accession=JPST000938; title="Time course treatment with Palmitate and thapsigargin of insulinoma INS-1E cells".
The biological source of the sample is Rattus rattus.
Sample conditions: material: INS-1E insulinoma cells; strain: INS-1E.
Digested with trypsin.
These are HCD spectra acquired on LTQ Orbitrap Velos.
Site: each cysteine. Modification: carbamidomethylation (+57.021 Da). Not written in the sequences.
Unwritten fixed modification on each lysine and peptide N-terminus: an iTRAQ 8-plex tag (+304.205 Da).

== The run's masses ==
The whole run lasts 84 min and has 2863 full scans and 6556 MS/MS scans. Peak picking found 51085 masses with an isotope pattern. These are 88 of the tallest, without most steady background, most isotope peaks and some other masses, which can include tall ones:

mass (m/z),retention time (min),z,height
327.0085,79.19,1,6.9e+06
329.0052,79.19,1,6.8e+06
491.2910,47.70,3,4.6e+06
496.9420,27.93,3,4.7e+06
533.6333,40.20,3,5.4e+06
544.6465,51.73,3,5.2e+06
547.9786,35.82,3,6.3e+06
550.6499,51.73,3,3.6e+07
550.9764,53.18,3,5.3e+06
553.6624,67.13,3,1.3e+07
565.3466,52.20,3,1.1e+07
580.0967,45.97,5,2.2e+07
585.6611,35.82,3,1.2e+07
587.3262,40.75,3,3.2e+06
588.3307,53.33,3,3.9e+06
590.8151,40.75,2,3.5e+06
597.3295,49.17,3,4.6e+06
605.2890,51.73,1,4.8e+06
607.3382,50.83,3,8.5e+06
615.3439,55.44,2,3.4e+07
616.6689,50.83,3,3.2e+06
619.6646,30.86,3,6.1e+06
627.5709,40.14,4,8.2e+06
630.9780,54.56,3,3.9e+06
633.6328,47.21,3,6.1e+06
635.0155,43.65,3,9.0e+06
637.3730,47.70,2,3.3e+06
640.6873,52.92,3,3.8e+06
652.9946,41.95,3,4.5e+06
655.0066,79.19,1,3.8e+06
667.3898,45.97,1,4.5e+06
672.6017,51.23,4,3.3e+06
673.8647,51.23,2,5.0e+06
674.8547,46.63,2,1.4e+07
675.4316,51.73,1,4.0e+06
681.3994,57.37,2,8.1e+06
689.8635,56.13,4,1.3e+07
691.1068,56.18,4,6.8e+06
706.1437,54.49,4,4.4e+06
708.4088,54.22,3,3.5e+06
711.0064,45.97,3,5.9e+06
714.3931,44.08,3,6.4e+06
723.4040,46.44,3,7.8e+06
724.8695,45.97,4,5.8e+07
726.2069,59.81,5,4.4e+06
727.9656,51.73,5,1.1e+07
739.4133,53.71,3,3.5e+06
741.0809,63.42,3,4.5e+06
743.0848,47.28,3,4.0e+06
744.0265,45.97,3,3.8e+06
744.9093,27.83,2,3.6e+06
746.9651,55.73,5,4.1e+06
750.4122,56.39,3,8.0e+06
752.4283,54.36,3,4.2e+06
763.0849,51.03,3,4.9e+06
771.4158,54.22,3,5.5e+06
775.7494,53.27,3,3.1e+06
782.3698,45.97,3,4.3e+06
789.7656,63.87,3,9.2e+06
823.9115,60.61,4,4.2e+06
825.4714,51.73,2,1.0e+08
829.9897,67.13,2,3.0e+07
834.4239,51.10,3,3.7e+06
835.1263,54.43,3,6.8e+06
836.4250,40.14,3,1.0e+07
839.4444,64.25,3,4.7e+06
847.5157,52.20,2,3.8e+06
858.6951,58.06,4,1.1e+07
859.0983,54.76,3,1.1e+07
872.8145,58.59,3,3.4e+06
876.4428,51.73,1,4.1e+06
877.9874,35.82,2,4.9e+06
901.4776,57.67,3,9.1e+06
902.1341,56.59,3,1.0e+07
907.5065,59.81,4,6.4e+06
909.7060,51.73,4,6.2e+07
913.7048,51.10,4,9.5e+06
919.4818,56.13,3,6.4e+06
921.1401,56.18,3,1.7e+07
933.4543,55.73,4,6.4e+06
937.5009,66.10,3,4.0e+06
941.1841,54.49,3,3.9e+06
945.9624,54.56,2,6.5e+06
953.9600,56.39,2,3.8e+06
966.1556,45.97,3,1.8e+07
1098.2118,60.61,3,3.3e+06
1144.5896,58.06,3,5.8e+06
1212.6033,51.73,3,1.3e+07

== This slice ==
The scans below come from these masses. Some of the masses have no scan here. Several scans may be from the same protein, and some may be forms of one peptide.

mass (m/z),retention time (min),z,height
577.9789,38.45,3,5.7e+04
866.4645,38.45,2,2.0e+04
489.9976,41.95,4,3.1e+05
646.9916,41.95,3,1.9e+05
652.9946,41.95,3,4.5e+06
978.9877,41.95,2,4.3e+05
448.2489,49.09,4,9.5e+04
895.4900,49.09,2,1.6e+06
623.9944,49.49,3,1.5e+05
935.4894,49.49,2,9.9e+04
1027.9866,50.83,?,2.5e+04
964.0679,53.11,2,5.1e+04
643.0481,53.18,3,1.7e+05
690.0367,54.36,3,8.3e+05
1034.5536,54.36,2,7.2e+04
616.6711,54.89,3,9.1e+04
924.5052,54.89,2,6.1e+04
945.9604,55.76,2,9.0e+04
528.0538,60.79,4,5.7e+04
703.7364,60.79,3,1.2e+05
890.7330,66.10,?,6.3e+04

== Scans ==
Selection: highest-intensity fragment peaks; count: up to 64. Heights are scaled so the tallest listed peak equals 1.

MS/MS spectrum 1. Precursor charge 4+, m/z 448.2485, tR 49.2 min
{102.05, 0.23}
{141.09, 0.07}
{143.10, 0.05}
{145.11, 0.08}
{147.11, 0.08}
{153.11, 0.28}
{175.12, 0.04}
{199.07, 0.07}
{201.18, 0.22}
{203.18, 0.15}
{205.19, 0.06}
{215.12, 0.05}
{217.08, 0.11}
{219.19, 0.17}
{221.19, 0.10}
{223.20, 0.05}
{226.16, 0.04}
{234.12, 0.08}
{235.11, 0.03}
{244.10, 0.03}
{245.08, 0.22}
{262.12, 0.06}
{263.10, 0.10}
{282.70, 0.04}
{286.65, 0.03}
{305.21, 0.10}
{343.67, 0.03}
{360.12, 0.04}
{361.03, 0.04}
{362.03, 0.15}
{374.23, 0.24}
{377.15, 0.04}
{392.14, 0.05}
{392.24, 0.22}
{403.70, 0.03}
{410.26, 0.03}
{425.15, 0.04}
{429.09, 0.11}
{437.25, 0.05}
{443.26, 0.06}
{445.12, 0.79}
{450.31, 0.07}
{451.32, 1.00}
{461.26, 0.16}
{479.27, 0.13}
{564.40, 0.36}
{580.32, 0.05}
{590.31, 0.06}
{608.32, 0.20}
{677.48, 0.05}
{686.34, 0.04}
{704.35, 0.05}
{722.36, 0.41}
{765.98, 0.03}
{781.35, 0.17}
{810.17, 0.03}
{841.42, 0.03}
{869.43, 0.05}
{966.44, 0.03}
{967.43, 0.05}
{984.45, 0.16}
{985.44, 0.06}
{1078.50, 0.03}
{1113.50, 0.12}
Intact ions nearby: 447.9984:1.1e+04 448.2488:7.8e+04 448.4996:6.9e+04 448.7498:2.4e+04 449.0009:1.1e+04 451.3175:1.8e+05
Fragment assignments: {"Imm-E": 102.05, "int(SE-H2O)": 199.07, "int(SE)": 217.08, "y1++": 226.16, "int(NF-CO)": 234.12, "int(FD-CO)": 235.11, "int(EN)": 244.10, "int(DE)": 245.08, "int(NF)": 262.12, "int(FD)": 263.10, "y2++": 282.70, "tag ion": 305.21, "int(NFD)": 377.15, "int(FDE)": 392.14, "b1": 392.24, "y1": 451.32, "b2": 479.27, "y2": 564.40, "a3": 580.32, "b3-H2O": 590.31, "b3": 608.32, "y3": 677.48, "b4-H2O": 704.35, "b4": 722.36, "a5": 841.42, "b5": 869.43, "b6-H2O": 966.44, "b6-NH3": 967.43, "b6": 984.45, "b7": 1113.50}
Ranking:
#1 SSENFDELLK: secure
Source protein: Cellular retinoic acid-binding protein 1 (Crabp1, P62966, Rattus norvegicus)

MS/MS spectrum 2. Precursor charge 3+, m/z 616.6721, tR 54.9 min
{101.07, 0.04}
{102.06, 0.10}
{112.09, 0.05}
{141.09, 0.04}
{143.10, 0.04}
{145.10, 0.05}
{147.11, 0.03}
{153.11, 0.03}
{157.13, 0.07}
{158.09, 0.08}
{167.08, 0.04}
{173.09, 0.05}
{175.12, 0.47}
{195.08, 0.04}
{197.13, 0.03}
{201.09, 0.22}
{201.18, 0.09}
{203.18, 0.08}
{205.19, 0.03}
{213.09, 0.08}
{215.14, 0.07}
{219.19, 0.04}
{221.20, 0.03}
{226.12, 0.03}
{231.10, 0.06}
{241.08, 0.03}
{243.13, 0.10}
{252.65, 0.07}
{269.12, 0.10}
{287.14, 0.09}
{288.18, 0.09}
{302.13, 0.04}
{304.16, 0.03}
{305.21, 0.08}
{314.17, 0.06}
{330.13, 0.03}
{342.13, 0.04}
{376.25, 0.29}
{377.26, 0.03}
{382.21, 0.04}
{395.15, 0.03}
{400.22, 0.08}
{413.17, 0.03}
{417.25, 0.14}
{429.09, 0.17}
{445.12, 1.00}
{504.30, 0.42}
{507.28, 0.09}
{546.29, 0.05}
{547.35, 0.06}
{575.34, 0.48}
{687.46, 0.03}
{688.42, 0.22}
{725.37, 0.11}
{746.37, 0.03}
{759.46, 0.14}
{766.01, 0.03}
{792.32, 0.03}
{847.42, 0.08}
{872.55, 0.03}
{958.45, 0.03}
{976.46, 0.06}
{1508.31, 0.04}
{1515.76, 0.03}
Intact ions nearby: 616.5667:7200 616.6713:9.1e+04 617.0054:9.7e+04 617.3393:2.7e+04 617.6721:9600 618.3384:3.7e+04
Fragment assignments: {"Imm-Q": 101.07, "Imm-E": 102.06, "Imm-R-NH3": 112.09, "y1-NH3": 158.09, "int(EA-CO)": 173.09, "y1": 175.12, "int(EA)": 201.09, "int(ET-H2O)": 213.09, "int(IE-CO)": 215.14, "int(ET)": 231.10, "int(IE)": 243.13, "y2-NH3": 287.14, "int(TEA)": 302.13, "y2": 304.16, "tag ion": 305.21, "int(AIE)": 314.17, "int(EAE)": 330.13, "b1": 376.25, "b1 13C": 377.26, "y3-NH3": 400.22, "y3": 417.25, "b2": 504.30, "y4": 546.29, "a3": 547.35, "b3": 575.34, "b4": 688.42, "y6": 746.37, "b5": 759.46, "y7": 847.42, "b6": 872.55, "y8-H2O": 958.45, "y8": 976.46}
Ranking:
#1 AQALAIETEAELER: secure
Source protein: Major vault protein (Mvp, Q62667, Rattus norvegicus)

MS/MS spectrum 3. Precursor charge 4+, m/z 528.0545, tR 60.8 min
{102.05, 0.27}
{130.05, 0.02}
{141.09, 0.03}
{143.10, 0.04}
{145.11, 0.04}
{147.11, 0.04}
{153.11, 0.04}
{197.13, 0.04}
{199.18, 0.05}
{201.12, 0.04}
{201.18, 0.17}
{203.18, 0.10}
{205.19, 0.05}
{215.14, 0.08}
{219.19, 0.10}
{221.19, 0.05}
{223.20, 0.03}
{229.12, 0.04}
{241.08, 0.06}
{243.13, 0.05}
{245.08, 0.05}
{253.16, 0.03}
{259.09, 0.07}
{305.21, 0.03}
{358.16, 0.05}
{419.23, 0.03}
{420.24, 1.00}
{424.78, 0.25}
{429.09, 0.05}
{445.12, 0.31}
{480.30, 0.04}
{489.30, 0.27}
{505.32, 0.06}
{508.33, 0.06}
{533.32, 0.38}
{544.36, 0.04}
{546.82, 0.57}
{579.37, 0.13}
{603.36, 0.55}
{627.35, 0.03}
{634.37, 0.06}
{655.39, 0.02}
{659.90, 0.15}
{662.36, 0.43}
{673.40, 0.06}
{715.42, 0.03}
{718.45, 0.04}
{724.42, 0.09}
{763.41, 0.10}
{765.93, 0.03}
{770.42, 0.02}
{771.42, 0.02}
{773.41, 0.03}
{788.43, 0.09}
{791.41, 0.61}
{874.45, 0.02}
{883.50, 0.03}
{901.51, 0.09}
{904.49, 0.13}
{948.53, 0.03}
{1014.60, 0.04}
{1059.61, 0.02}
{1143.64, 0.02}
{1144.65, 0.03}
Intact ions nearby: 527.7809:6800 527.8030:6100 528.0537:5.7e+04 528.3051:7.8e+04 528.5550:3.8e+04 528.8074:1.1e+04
Fragment assignments: {"Imm-E": 102.05, "int(ID-CO)": 201.12, "int(IE-CO)": 215.14, "int(ID)": 229.12, "int(EE-H2O)": 241.08, "int(IE)": 243.13, "int(DE)": 245.08, "int(EE)": 259.09, "tag ion": 305.21, "int(IDE)": 358.16, "b1": 420.24, "y5++": 424.78, "y6-H2O++": 480.30, "y6++": 489.30, "a2": 505.32, "y2": 508.33, "b2": 533.32, "y7++": 546.82, "y3": 579.37, "y8++": 603.36, "a3": 634.37, "y9++": 659.90, "b3": 662.36, "y10-H2O++": 715.42, "y4-NH3": 718.45, "y10++": 724.42, "a4": 763.41, "b4": 791.41, "b5": 904.49}
Ranking:
#1 DIEEIIDELRAGK: secure
Source protein: NADH dehydrogenase [ubiquinone] flavoprotein 2, mitochondrial (Ndufv2, P19234, Rattus norvegicus)

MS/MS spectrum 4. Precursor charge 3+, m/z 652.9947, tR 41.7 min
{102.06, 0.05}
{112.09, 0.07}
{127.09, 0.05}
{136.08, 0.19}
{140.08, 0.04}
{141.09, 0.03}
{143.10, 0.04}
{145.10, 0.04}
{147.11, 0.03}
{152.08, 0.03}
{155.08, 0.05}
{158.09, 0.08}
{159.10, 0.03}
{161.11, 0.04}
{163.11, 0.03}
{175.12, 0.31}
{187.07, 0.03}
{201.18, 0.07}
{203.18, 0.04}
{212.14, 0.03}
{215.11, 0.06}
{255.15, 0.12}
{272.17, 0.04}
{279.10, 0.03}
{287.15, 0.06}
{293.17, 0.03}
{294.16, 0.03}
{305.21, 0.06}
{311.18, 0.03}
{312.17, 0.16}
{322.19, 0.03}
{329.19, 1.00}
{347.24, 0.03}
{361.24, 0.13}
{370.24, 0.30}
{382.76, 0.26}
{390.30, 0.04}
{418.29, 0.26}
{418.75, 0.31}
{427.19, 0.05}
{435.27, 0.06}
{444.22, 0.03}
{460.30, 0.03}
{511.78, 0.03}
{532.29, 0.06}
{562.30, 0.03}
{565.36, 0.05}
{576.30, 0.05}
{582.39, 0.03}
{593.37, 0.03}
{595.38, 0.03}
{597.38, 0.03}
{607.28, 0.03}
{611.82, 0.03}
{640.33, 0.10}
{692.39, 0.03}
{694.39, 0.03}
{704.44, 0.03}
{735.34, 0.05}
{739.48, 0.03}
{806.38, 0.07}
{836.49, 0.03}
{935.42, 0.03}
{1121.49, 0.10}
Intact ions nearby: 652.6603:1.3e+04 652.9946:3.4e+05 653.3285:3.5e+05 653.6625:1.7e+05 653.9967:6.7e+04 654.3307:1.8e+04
Fragment assignments: {"Imm-E": 102.06, "Imm-R-NH3": 112.09, "int(GP-CO)": 127.09, "Imm-Y": 136.08, "int(GP)": 155.08, "y1-NH3": 158.09, "y1": 175.12, "int(GE)": 187.07, "y2-NH3": 255.15, "y2": 272.17, "int(YD)": 279.10, "tag ion": 305.21, "y3-H2O": 311.18, "y3-NH3": 312.17, "y3": 329.19, "b3++": 361.24, "a1": 390.30, "b1": 418.29, "b4++": 418.75, "y4-NH3": 427.19, "y4": 444.22, "b6++": 511.78, "b2": 565.36, "b7++": 576.30, "y5": 607.28, "b8++": 611.82, "b9++": 640.33, "b3-NH3": 704.44, "y7": 735.34, "y8": 806.38, "b4": 836.49, "y9": 935.42, "y11": 1121.49}
Ranking:
#1 IFRDGEEAGAYDGPR: secure
Source protein: Protein disulfide-isomerase A3 (Pdia3, P11598, Rattus norvegicus)

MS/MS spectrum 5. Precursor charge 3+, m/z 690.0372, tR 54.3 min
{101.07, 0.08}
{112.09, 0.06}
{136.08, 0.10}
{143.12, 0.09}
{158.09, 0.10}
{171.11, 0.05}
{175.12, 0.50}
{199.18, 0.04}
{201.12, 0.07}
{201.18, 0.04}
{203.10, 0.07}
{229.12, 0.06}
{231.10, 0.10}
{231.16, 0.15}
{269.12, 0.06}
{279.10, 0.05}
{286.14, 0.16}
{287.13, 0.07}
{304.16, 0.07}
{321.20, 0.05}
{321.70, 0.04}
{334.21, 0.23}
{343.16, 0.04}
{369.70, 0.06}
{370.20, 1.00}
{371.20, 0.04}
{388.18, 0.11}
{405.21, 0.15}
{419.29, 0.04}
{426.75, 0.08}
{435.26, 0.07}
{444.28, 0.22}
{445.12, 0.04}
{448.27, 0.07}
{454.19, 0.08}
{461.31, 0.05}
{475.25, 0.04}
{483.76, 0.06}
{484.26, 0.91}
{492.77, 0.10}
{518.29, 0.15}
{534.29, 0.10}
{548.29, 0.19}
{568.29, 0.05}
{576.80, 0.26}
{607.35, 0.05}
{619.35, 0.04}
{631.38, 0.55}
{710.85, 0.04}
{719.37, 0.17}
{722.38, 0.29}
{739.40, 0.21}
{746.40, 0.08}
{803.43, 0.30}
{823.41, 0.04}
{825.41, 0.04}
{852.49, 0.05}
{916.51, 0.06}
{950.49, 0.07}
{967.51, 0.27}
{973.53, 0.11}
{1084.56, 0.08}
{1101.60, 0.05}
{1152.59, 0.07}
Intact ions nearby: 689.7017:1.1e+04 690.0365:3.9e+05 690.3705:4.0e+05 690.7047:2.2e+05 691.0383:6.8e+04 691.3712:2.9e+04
Fragment assignments: {"Imm-Q": 101.07, "Imm-R-NH3": 112.09, "Imm-Y": 136.08, "int(GL-CO)": 143.12, "y1-NH3": 158.09, "int(GL)": 171.11, "y1": 175.12, "int(DL-CO)": 201.12, "int(TE-CO)": 203.10, "int(DL)": 229.12, "int(TE)": 231.10, "b1++": 231.16, "int(YD)": 279.10, "int(LGD)": 286.14, "y2-NH3": 287.13, "y2": 304.16, "int(GLGD)": 343.16, "b3++": 370.20, "y3-NH3": 388.18, "y3": 405.21, "b4++": 426.75, "b1": 461.31, "b5-H2O++": 475.25, "b5++": 484.26, "y4": 518.29, "b6++": 548.29, "b7-NH3++": 568.29, "b7++": 576.80, "b2-NH3": 607.35, "y5": 631.38, "b10-NH3++": 710.85, "b10++": 719.37, "b3-NH3": 722.38, "b3": 739.40, "y6": 746.40, "y7": 803.43, "b4": 852.49, "y8": 916.51, "b5-NH3": 950.49, "b5": 967.51, "y9": 973.53, "y10-NH3": 1084.56, "y10": 1101.60, "b7": 1152.59}
Ranking:
#1 RYDLDQGLGDLLTER: secure
Source protein: E3 ubiquitin protein ligase (Rnf20, D3ZYQ9, Rattus norvegicus)

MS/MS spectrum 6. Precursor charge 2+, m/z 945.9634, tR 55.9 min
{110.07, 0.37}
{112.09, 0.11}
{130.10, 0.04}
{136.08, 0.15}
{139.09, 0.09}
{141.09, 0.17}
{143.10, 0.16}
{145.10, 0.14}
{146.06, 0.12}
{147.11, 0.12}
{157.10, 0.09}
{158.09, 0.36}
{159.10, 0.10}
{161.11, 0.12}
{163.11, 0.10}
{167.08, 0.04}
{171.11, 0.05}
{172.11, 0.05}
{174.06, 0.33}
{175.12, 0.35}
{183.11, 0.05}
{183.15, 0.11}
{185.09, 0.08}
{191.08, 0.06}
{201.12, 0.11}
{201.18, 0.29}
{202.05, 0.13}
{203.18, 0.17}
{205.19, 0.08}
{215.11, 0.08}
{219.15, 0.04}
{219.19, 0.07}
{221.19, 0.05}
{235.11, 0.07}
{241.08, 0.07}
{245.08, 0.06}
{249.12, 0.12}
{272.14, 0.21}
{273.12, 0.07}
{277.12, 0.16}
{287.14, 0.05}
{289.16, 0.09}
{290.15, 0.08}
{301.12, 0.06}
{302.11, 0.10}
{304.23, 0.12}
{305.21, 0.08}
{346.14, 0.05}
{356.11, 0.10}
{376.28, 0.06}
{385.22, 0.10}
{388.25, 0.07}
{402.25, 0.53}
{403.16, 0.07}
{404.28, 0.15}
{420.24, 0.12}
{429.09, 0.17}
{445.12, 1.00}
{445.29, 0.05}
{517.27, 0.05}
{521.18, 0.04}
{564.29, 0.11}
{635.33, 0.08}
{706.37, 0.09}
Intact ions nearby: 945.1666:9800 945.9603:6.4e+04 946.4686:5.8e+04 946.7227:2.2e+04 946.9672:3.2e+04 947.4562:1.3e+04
Fragment assignments: nothing assigned
Ranking: no confident match

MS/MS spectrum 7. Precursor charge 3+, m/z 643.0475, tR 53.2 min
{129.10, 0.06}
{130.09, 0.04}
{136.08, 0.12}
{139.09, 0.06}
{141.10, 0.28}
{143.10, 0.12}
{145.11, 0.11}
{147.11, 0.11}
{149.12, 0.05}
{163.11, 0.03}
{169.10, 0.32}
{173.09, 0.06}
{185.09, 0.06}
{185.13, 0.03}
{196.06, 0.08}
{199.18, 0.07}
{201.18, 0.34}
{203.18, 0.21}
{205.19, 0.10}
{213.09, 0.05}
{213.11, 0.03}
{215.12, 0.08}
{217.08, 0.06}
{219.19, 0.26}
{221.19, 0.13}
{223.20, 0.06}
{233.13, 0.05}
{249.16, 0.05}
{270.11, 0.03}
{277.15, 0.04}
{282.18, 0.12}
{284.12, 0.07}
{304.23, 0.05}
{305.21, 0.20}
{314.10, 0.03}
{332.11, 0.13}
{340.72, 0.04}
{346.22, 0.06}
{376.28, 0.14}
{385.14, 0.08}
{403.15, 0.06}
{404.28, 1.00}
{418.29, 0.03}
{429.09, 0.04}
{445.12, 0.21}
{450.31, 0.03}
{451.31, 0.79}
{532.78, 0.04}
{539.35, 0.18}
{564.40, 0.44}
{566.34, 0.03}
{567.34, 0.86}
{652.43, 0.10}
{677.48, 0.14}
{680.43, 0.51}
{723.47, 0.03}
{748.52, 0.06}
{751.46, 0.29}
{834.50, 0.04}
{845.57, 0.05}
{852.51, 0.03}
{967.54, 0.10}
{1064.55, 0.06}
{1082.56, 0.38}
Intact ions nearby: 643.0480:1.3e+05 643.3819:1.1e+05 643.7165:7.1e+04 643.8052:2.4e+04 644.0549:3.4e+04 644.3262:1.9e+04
Fragment assignments: {"Imm-Y": 136.08, "int(PA-CO)": 141.10, "int(PA)": 169.10, "int(AT)": 173.09, "int(DP-CO)": 185.09, "int(LA)": 185.13, "int(DP)": 213.09, "int(TD)": 217.08, "int(YL-CO)": 249.16, "int(YL)": 277.15, "int(PAL)": 282.18, "int(DPA)": 284.12, "tag ion": 305.21, "int(TDD-H2O)": 314.10, "int(TDD)": 332.11, "a1": 376.28, "int(ATDD)": 403.15, "b1": 404.28, "y1": 451.31, "a2": 539.35, "y2": 564.40, "b2": 567.34, "a3": 652.43, "y3": 677.48, "b3": 680.43, "a4": 723.47, "y4": 748.52, "b4": 751.46, "b5-H2O": 834.50, "y5": 845.57, "b5": 852.51, "b6": 967.54, "b7-H2O": 1064.55, "b7": 1082.56}
Ranking:
#1 VYLATDDPALLK: secure
Source protein: Alpha-(1,6)-fucosyltransferase (Fut8, Q6EV76, Rattus norvegicus)

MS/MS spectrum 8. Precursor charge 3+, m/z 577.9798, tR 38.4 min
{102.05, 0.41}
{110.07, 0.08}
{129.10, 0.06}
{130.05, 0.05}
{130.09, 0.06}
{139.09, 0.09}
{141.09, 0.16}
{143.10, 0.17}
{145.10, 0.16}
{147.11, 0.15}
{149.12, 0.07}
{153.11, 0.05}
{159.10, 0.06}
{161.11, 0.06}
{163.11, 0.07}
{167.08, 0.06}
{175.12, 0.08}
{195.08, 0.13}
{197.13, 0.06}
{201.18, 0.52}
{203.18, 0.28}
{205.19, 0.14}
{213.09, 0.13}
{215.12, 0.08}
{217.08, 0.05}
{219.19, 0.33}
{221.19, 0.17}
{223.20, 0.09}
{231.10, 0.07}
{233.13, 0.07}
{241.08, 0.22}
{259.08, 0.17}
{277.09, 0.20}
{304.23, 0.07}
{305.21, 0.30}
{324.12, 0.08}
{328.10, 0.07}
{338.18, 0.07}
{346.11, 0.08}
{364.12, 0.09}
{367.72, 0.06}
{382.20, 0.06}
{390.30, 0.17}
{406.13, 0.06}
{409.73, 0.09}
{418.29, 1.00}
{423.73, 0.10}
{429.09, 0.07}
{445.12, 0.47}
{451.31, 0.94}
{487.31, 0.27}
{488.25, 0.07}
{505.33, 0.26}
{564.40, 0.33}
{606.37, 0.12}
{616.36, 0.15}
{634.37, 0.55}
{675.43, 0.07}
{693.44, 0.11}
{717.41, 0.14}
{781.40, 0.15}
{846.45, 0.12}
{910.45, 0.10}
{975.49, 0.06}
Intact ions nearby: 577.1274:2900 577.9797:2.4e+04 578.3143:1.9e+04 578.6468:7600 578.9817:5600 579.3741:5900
Fragment assignments: {"Imm-E": 102.05, "tag ion": 305.21, "int(SEM[+15.9949]-H2O)": 346.11, "int(SEM[+15.9949])": 364.12, "a1": 390.30, "int(EM[+15.9949]E)": 406.13, "b1": 418.29, "y1": 451.31, "b2-H2O": 487.31, "b2": 505.33, "y2": 564.40, "a3": 606.37, "b3-H2O": 616.36, "b3": 634.37, "y3-H2O": 675.43, "y3": 693.44, "b4-CH4SO": 717.41, "b4": 781.40, "b5-CH4SO": 846.45, "b5": 910.45, "b6-CH4SO": 975.49}
Ranking:
#1 ISEM[+15.9949]EEELK: secure
Source protein: Protein phosphatase 1 regulatory subunit 12A (Ppp1r12a, Q10728, Rattus norvegicus)

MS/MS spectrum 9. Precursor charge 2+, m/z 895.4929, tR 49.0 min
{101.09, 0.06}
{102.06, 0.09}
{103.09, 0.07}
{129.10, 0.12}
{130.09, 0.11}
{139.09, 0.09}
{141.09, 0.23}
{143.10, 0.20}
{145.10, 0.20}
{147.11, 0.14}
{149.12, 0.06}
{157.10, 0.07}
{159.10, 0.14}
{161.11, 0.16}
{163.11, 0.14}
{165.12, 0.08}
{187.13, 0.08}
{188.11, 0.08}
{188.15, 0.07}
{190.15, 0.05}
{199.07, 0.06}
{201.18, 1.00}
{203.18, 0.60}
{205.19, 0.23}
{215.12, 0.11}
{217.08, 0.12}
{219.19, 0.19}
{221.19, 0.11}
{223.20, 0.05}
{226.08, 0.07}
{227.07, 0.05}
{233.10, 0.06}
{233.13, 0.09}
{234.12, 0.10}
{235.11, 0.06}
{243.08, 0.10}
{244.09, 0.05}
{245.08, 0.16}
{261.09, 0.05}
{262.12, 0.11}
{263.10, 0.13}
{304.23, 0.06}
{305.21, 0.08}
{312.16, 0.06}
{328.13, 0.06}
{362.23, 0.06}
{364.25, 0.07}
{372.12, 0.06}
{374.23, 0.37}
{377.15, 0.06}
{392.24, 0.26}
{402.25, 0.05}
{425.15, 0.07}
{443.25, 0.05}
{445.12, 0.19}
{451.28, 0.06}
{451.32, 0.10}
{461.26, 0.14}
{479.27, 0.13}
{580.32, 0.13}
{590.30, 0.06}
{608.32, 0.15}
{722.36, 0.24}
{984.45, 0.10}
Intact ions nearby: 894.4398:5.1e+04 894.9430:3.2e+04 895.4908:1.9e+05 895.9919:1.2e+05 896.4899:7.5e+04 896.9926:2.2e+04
The same neutral mass as scan 1, in a different charge state and at about the same time. Recurring here: that scan's b1, b2, b3, b4, b6 and y1.
Fragment assignments: {"Imm-E": 102.06, "tag ion": 305.21, "a1": 364.25, "b1": 392.24, "a2": 451.28, "y1": 451.32, "b2-H2O": 461.26, "b2": 479.27, "a3": 580.32, "b3-H2O": 590.30, "b3": 608.32, "b4": 722.36, "b6": 984.45}
Ranking:
#1 SSENFDELLK: secure
Source protein: Cellular retinoic acid-binding protein 1 (Crabp1, P62966, Rattus norvegicus)

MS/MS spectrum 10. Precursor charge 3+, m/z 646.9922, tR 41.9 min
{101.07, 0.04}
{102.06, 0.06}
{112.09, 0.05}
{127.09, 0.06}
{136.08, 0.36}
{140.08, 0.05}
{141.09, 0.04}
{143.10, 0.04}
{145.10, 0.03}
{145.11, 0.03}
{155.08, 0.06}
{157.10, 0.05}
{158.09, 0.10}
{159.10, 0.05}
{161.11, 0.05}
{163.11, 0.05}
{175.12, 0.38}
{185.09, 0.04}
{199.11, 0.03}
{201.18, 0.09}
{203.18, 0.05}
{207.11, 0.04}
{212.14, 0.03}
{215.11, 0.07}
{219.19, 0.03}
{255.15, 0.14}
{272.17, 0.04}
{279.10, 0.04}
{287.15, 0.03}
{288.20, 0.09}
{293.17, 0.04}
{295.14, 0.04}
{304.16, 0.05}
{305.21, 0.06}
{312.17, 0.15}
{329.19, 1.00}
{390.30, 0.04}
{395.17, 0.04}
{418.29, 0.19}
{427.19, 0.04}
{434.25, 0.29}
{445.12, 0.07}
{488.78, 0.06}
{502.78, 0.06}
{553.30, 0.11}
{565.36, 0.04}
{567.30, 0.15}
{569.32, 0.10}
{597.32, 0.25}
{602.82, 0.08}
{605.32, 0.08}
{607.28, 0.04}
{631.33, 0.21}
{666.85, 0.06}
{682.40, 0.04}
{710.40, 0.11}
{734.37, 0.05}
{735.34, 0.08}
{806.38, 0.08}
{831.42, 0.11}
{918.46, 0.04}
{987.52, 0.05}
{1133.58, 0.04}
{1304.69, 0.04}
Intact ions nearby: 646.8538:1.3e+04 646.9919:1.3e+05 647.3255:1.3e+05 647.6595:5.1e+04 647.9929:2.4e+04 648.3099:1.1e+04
Compared with scan 4, the neutral mass is about 18.01 Da lighter. Recurring here: scan 4's b1, b2, y1, y2, y3, y5, y7 and y8. Shifted by that mass, divided by the ion's charge: scan 4's b6++ to 502.78, b7++ to 567.30, b8++ to 602.82, b9++ to 631.33.
Fragment assignments: {"Imm-E": 102.06, "Imm-R-NH3": 112.09, "int(GP-CO)": 127.09, "Imm-Y": 136.08, "int(GP)": 155.08, "y1-NH3": 158.09, "y1": 175.12, "y2-NH3": 255.15, "y2": 272.17, "int(YD)": 279.10, "y5-H2O++": 295.14, "tag ion": 305.21, "y3-NH3": 312.17, "y3": 329.19, "a1": 390.30, "b1": 418.29, "y4-NH3": 427.19, "b6++": 502.78, "b2": 565.36, "b7++": 567.30, "b8++": 602.82, "y5": 607.28, "b9++": 631.33, "b10++": 666.85, "y7": 735.34, "y8": 806.38, "b6-NH3": 987.52, "b7": 1133.58}
Ranking:
#1 IFRD[-18.0106]GEEAGAYDGPR: favoured
#2 IFRDGE[-18.0106]EAGAYDGPR: outside chance
Source protein: Protein disulfide-isomerase A3 (Pdia3, P11598, Rattus norvegicus)

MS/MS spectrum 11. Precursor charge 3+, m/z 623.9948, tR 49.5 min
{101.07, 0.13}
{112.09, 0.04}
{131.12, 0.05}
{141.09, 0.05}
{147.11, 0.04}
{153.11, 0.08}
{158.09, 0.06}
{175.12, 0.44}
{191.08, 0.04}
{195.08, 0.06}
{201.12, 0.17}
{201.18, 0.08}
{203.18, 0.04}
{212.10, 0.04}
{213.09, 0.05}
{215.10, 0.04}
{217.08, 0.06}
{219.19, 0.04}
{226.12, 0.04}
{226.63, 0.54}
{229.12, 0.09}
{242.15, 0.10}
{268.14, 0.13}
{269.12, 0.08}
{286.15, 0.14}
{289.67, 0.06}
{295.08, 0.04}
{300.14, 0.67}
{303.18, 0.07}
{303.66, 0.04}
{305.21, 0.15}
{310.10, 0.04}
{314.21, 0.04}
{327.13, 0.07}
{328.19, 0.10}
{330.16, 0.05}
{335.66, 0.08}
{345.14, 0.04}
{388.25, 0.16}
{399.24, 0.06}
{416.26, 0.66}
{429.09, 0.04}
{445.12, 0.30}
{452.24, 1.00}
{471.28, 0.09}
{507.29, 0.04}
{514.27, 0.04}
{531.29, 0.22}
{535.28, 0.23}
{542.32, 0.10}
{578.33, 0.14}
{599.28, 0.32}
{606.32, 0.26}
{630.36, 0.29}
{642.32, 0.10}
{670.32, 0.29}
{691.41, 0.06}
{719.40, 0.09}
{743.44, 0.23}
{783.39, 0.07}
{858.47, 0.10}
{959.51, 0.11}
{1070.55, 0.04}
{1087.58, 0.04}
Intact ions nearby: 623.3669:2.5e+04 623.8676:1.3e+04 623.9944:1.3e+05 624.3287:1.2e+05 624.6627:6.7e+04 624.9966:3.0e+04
Fragment assignments: {"Imm-Q": 101.07, "Imm-R-NH3": 112.09, "y1-NH3": 158.09, "y1": 175.12, "int(DI-CO)": 201.12, "int(VD)": 215.10, "int(TD)": 217.08, "int(DI)": 229.12, "int(LQ)": 242.15, "y2-NH3": 286.15, "y2": 303.18, "tag ion": 305.21, "int(QTD-H2O)": 327.13, "int(DIV)": 328.19, "int(TDI)": 330.16, "int(QTD)": 345.14, "y3-NH3": 399.24, "y3": 416.26, "b1": 452.24, "y4-NH3": 514.27, "y4": 531.29, "y9-H2O++": 535.28, "b2": 599.28, "b3-CH4SO": 606.32, "y5": 630.36, "a3": 642.32, "b3": 670.32, "b4-CH4SO": 719.40, "y6": 743.44, "y7": 858.47, "y8": 959.51, "y9-NH3": 1070.55, "y9": 1087.58}
Ranking:
#1 M[+15.9949]M[+15.9949]ALQTDIVDLQR: secure
Source protein: Inhibitor of nuclear factor kappa-B kinase subunit beta (Ikbkb, Q9QY78, Rattus norvegicus)

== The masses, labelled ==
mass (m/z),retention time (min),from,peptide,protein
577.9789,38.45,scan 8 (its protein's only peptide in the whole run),ISEM[+15.9949]EEELK,Ppp1r12a (rests on one peptide)
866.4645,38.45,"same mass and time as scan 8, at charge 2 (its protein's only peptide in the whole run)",ISEM[+15.9949]EEELK,Ppp1r12a (rests on one peptide)
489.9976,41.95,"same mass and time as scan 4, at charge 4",IFRDGEEAGAYDGPR,Pdia3
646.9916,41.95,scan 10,IFRD[-18.0106]GEEAGAYDGPR (site uncertain),Pdia3
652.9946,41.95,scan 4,IFRDGEEAGAYDGPR,Pdia3
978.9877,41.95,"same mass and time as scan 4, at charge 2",IFRDGEEAGAYDGPR,Pdia3
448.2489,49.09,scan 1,SSENFDELLK,Crabp1
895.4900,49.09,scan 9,SSENFDELLK,Crabp1
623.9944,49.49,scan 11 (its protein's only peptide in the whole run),M[+15.9949]M[+15.9949]ALQTDIVDLQR,Ikbkb (rests on one peptide)
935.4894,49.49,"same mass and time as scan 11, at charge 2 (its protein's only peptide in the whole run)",M[+15.9949]M[+15.9949]ALQTDIVDLQR,Ikbkb (rests on one peptide)
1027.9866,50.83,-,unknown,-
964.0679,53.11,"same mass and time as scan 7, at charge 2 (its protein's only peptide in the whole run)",VYLATDDPALLK,Fut8 (rests on one peptide)
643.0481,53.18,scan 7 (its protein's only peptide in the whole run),VYLATDDPALLK,Fut8 (rests on one peptide)
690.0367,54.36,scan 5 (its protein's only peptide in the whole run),RYDLDQGLGDLLTER,Rnf20 (rests on one peptide)
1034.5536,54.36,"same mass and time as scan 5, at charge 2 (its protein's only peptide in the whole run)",RYDLDQGLGDLLTER,Rnf20 (rests on one peptide)
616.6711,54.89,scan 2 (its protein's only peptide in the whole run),AQALAIETEAELER,Mvp (rests on one peptide)
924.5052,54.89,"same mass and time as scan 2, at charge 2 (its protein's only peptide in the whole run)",AQALAIETEAELER,Mvp (rests on one peptide)
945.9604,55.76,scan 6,unknown,-
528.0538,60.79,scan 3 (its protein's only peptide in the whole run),DIEEIIDELRAGK,Ndufv2 (rests on one peptide)
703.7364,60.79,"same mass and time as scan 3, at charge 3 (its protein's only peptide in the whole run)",DIEEIIDELRAGK,Ndufv2 (rests on one peptide)
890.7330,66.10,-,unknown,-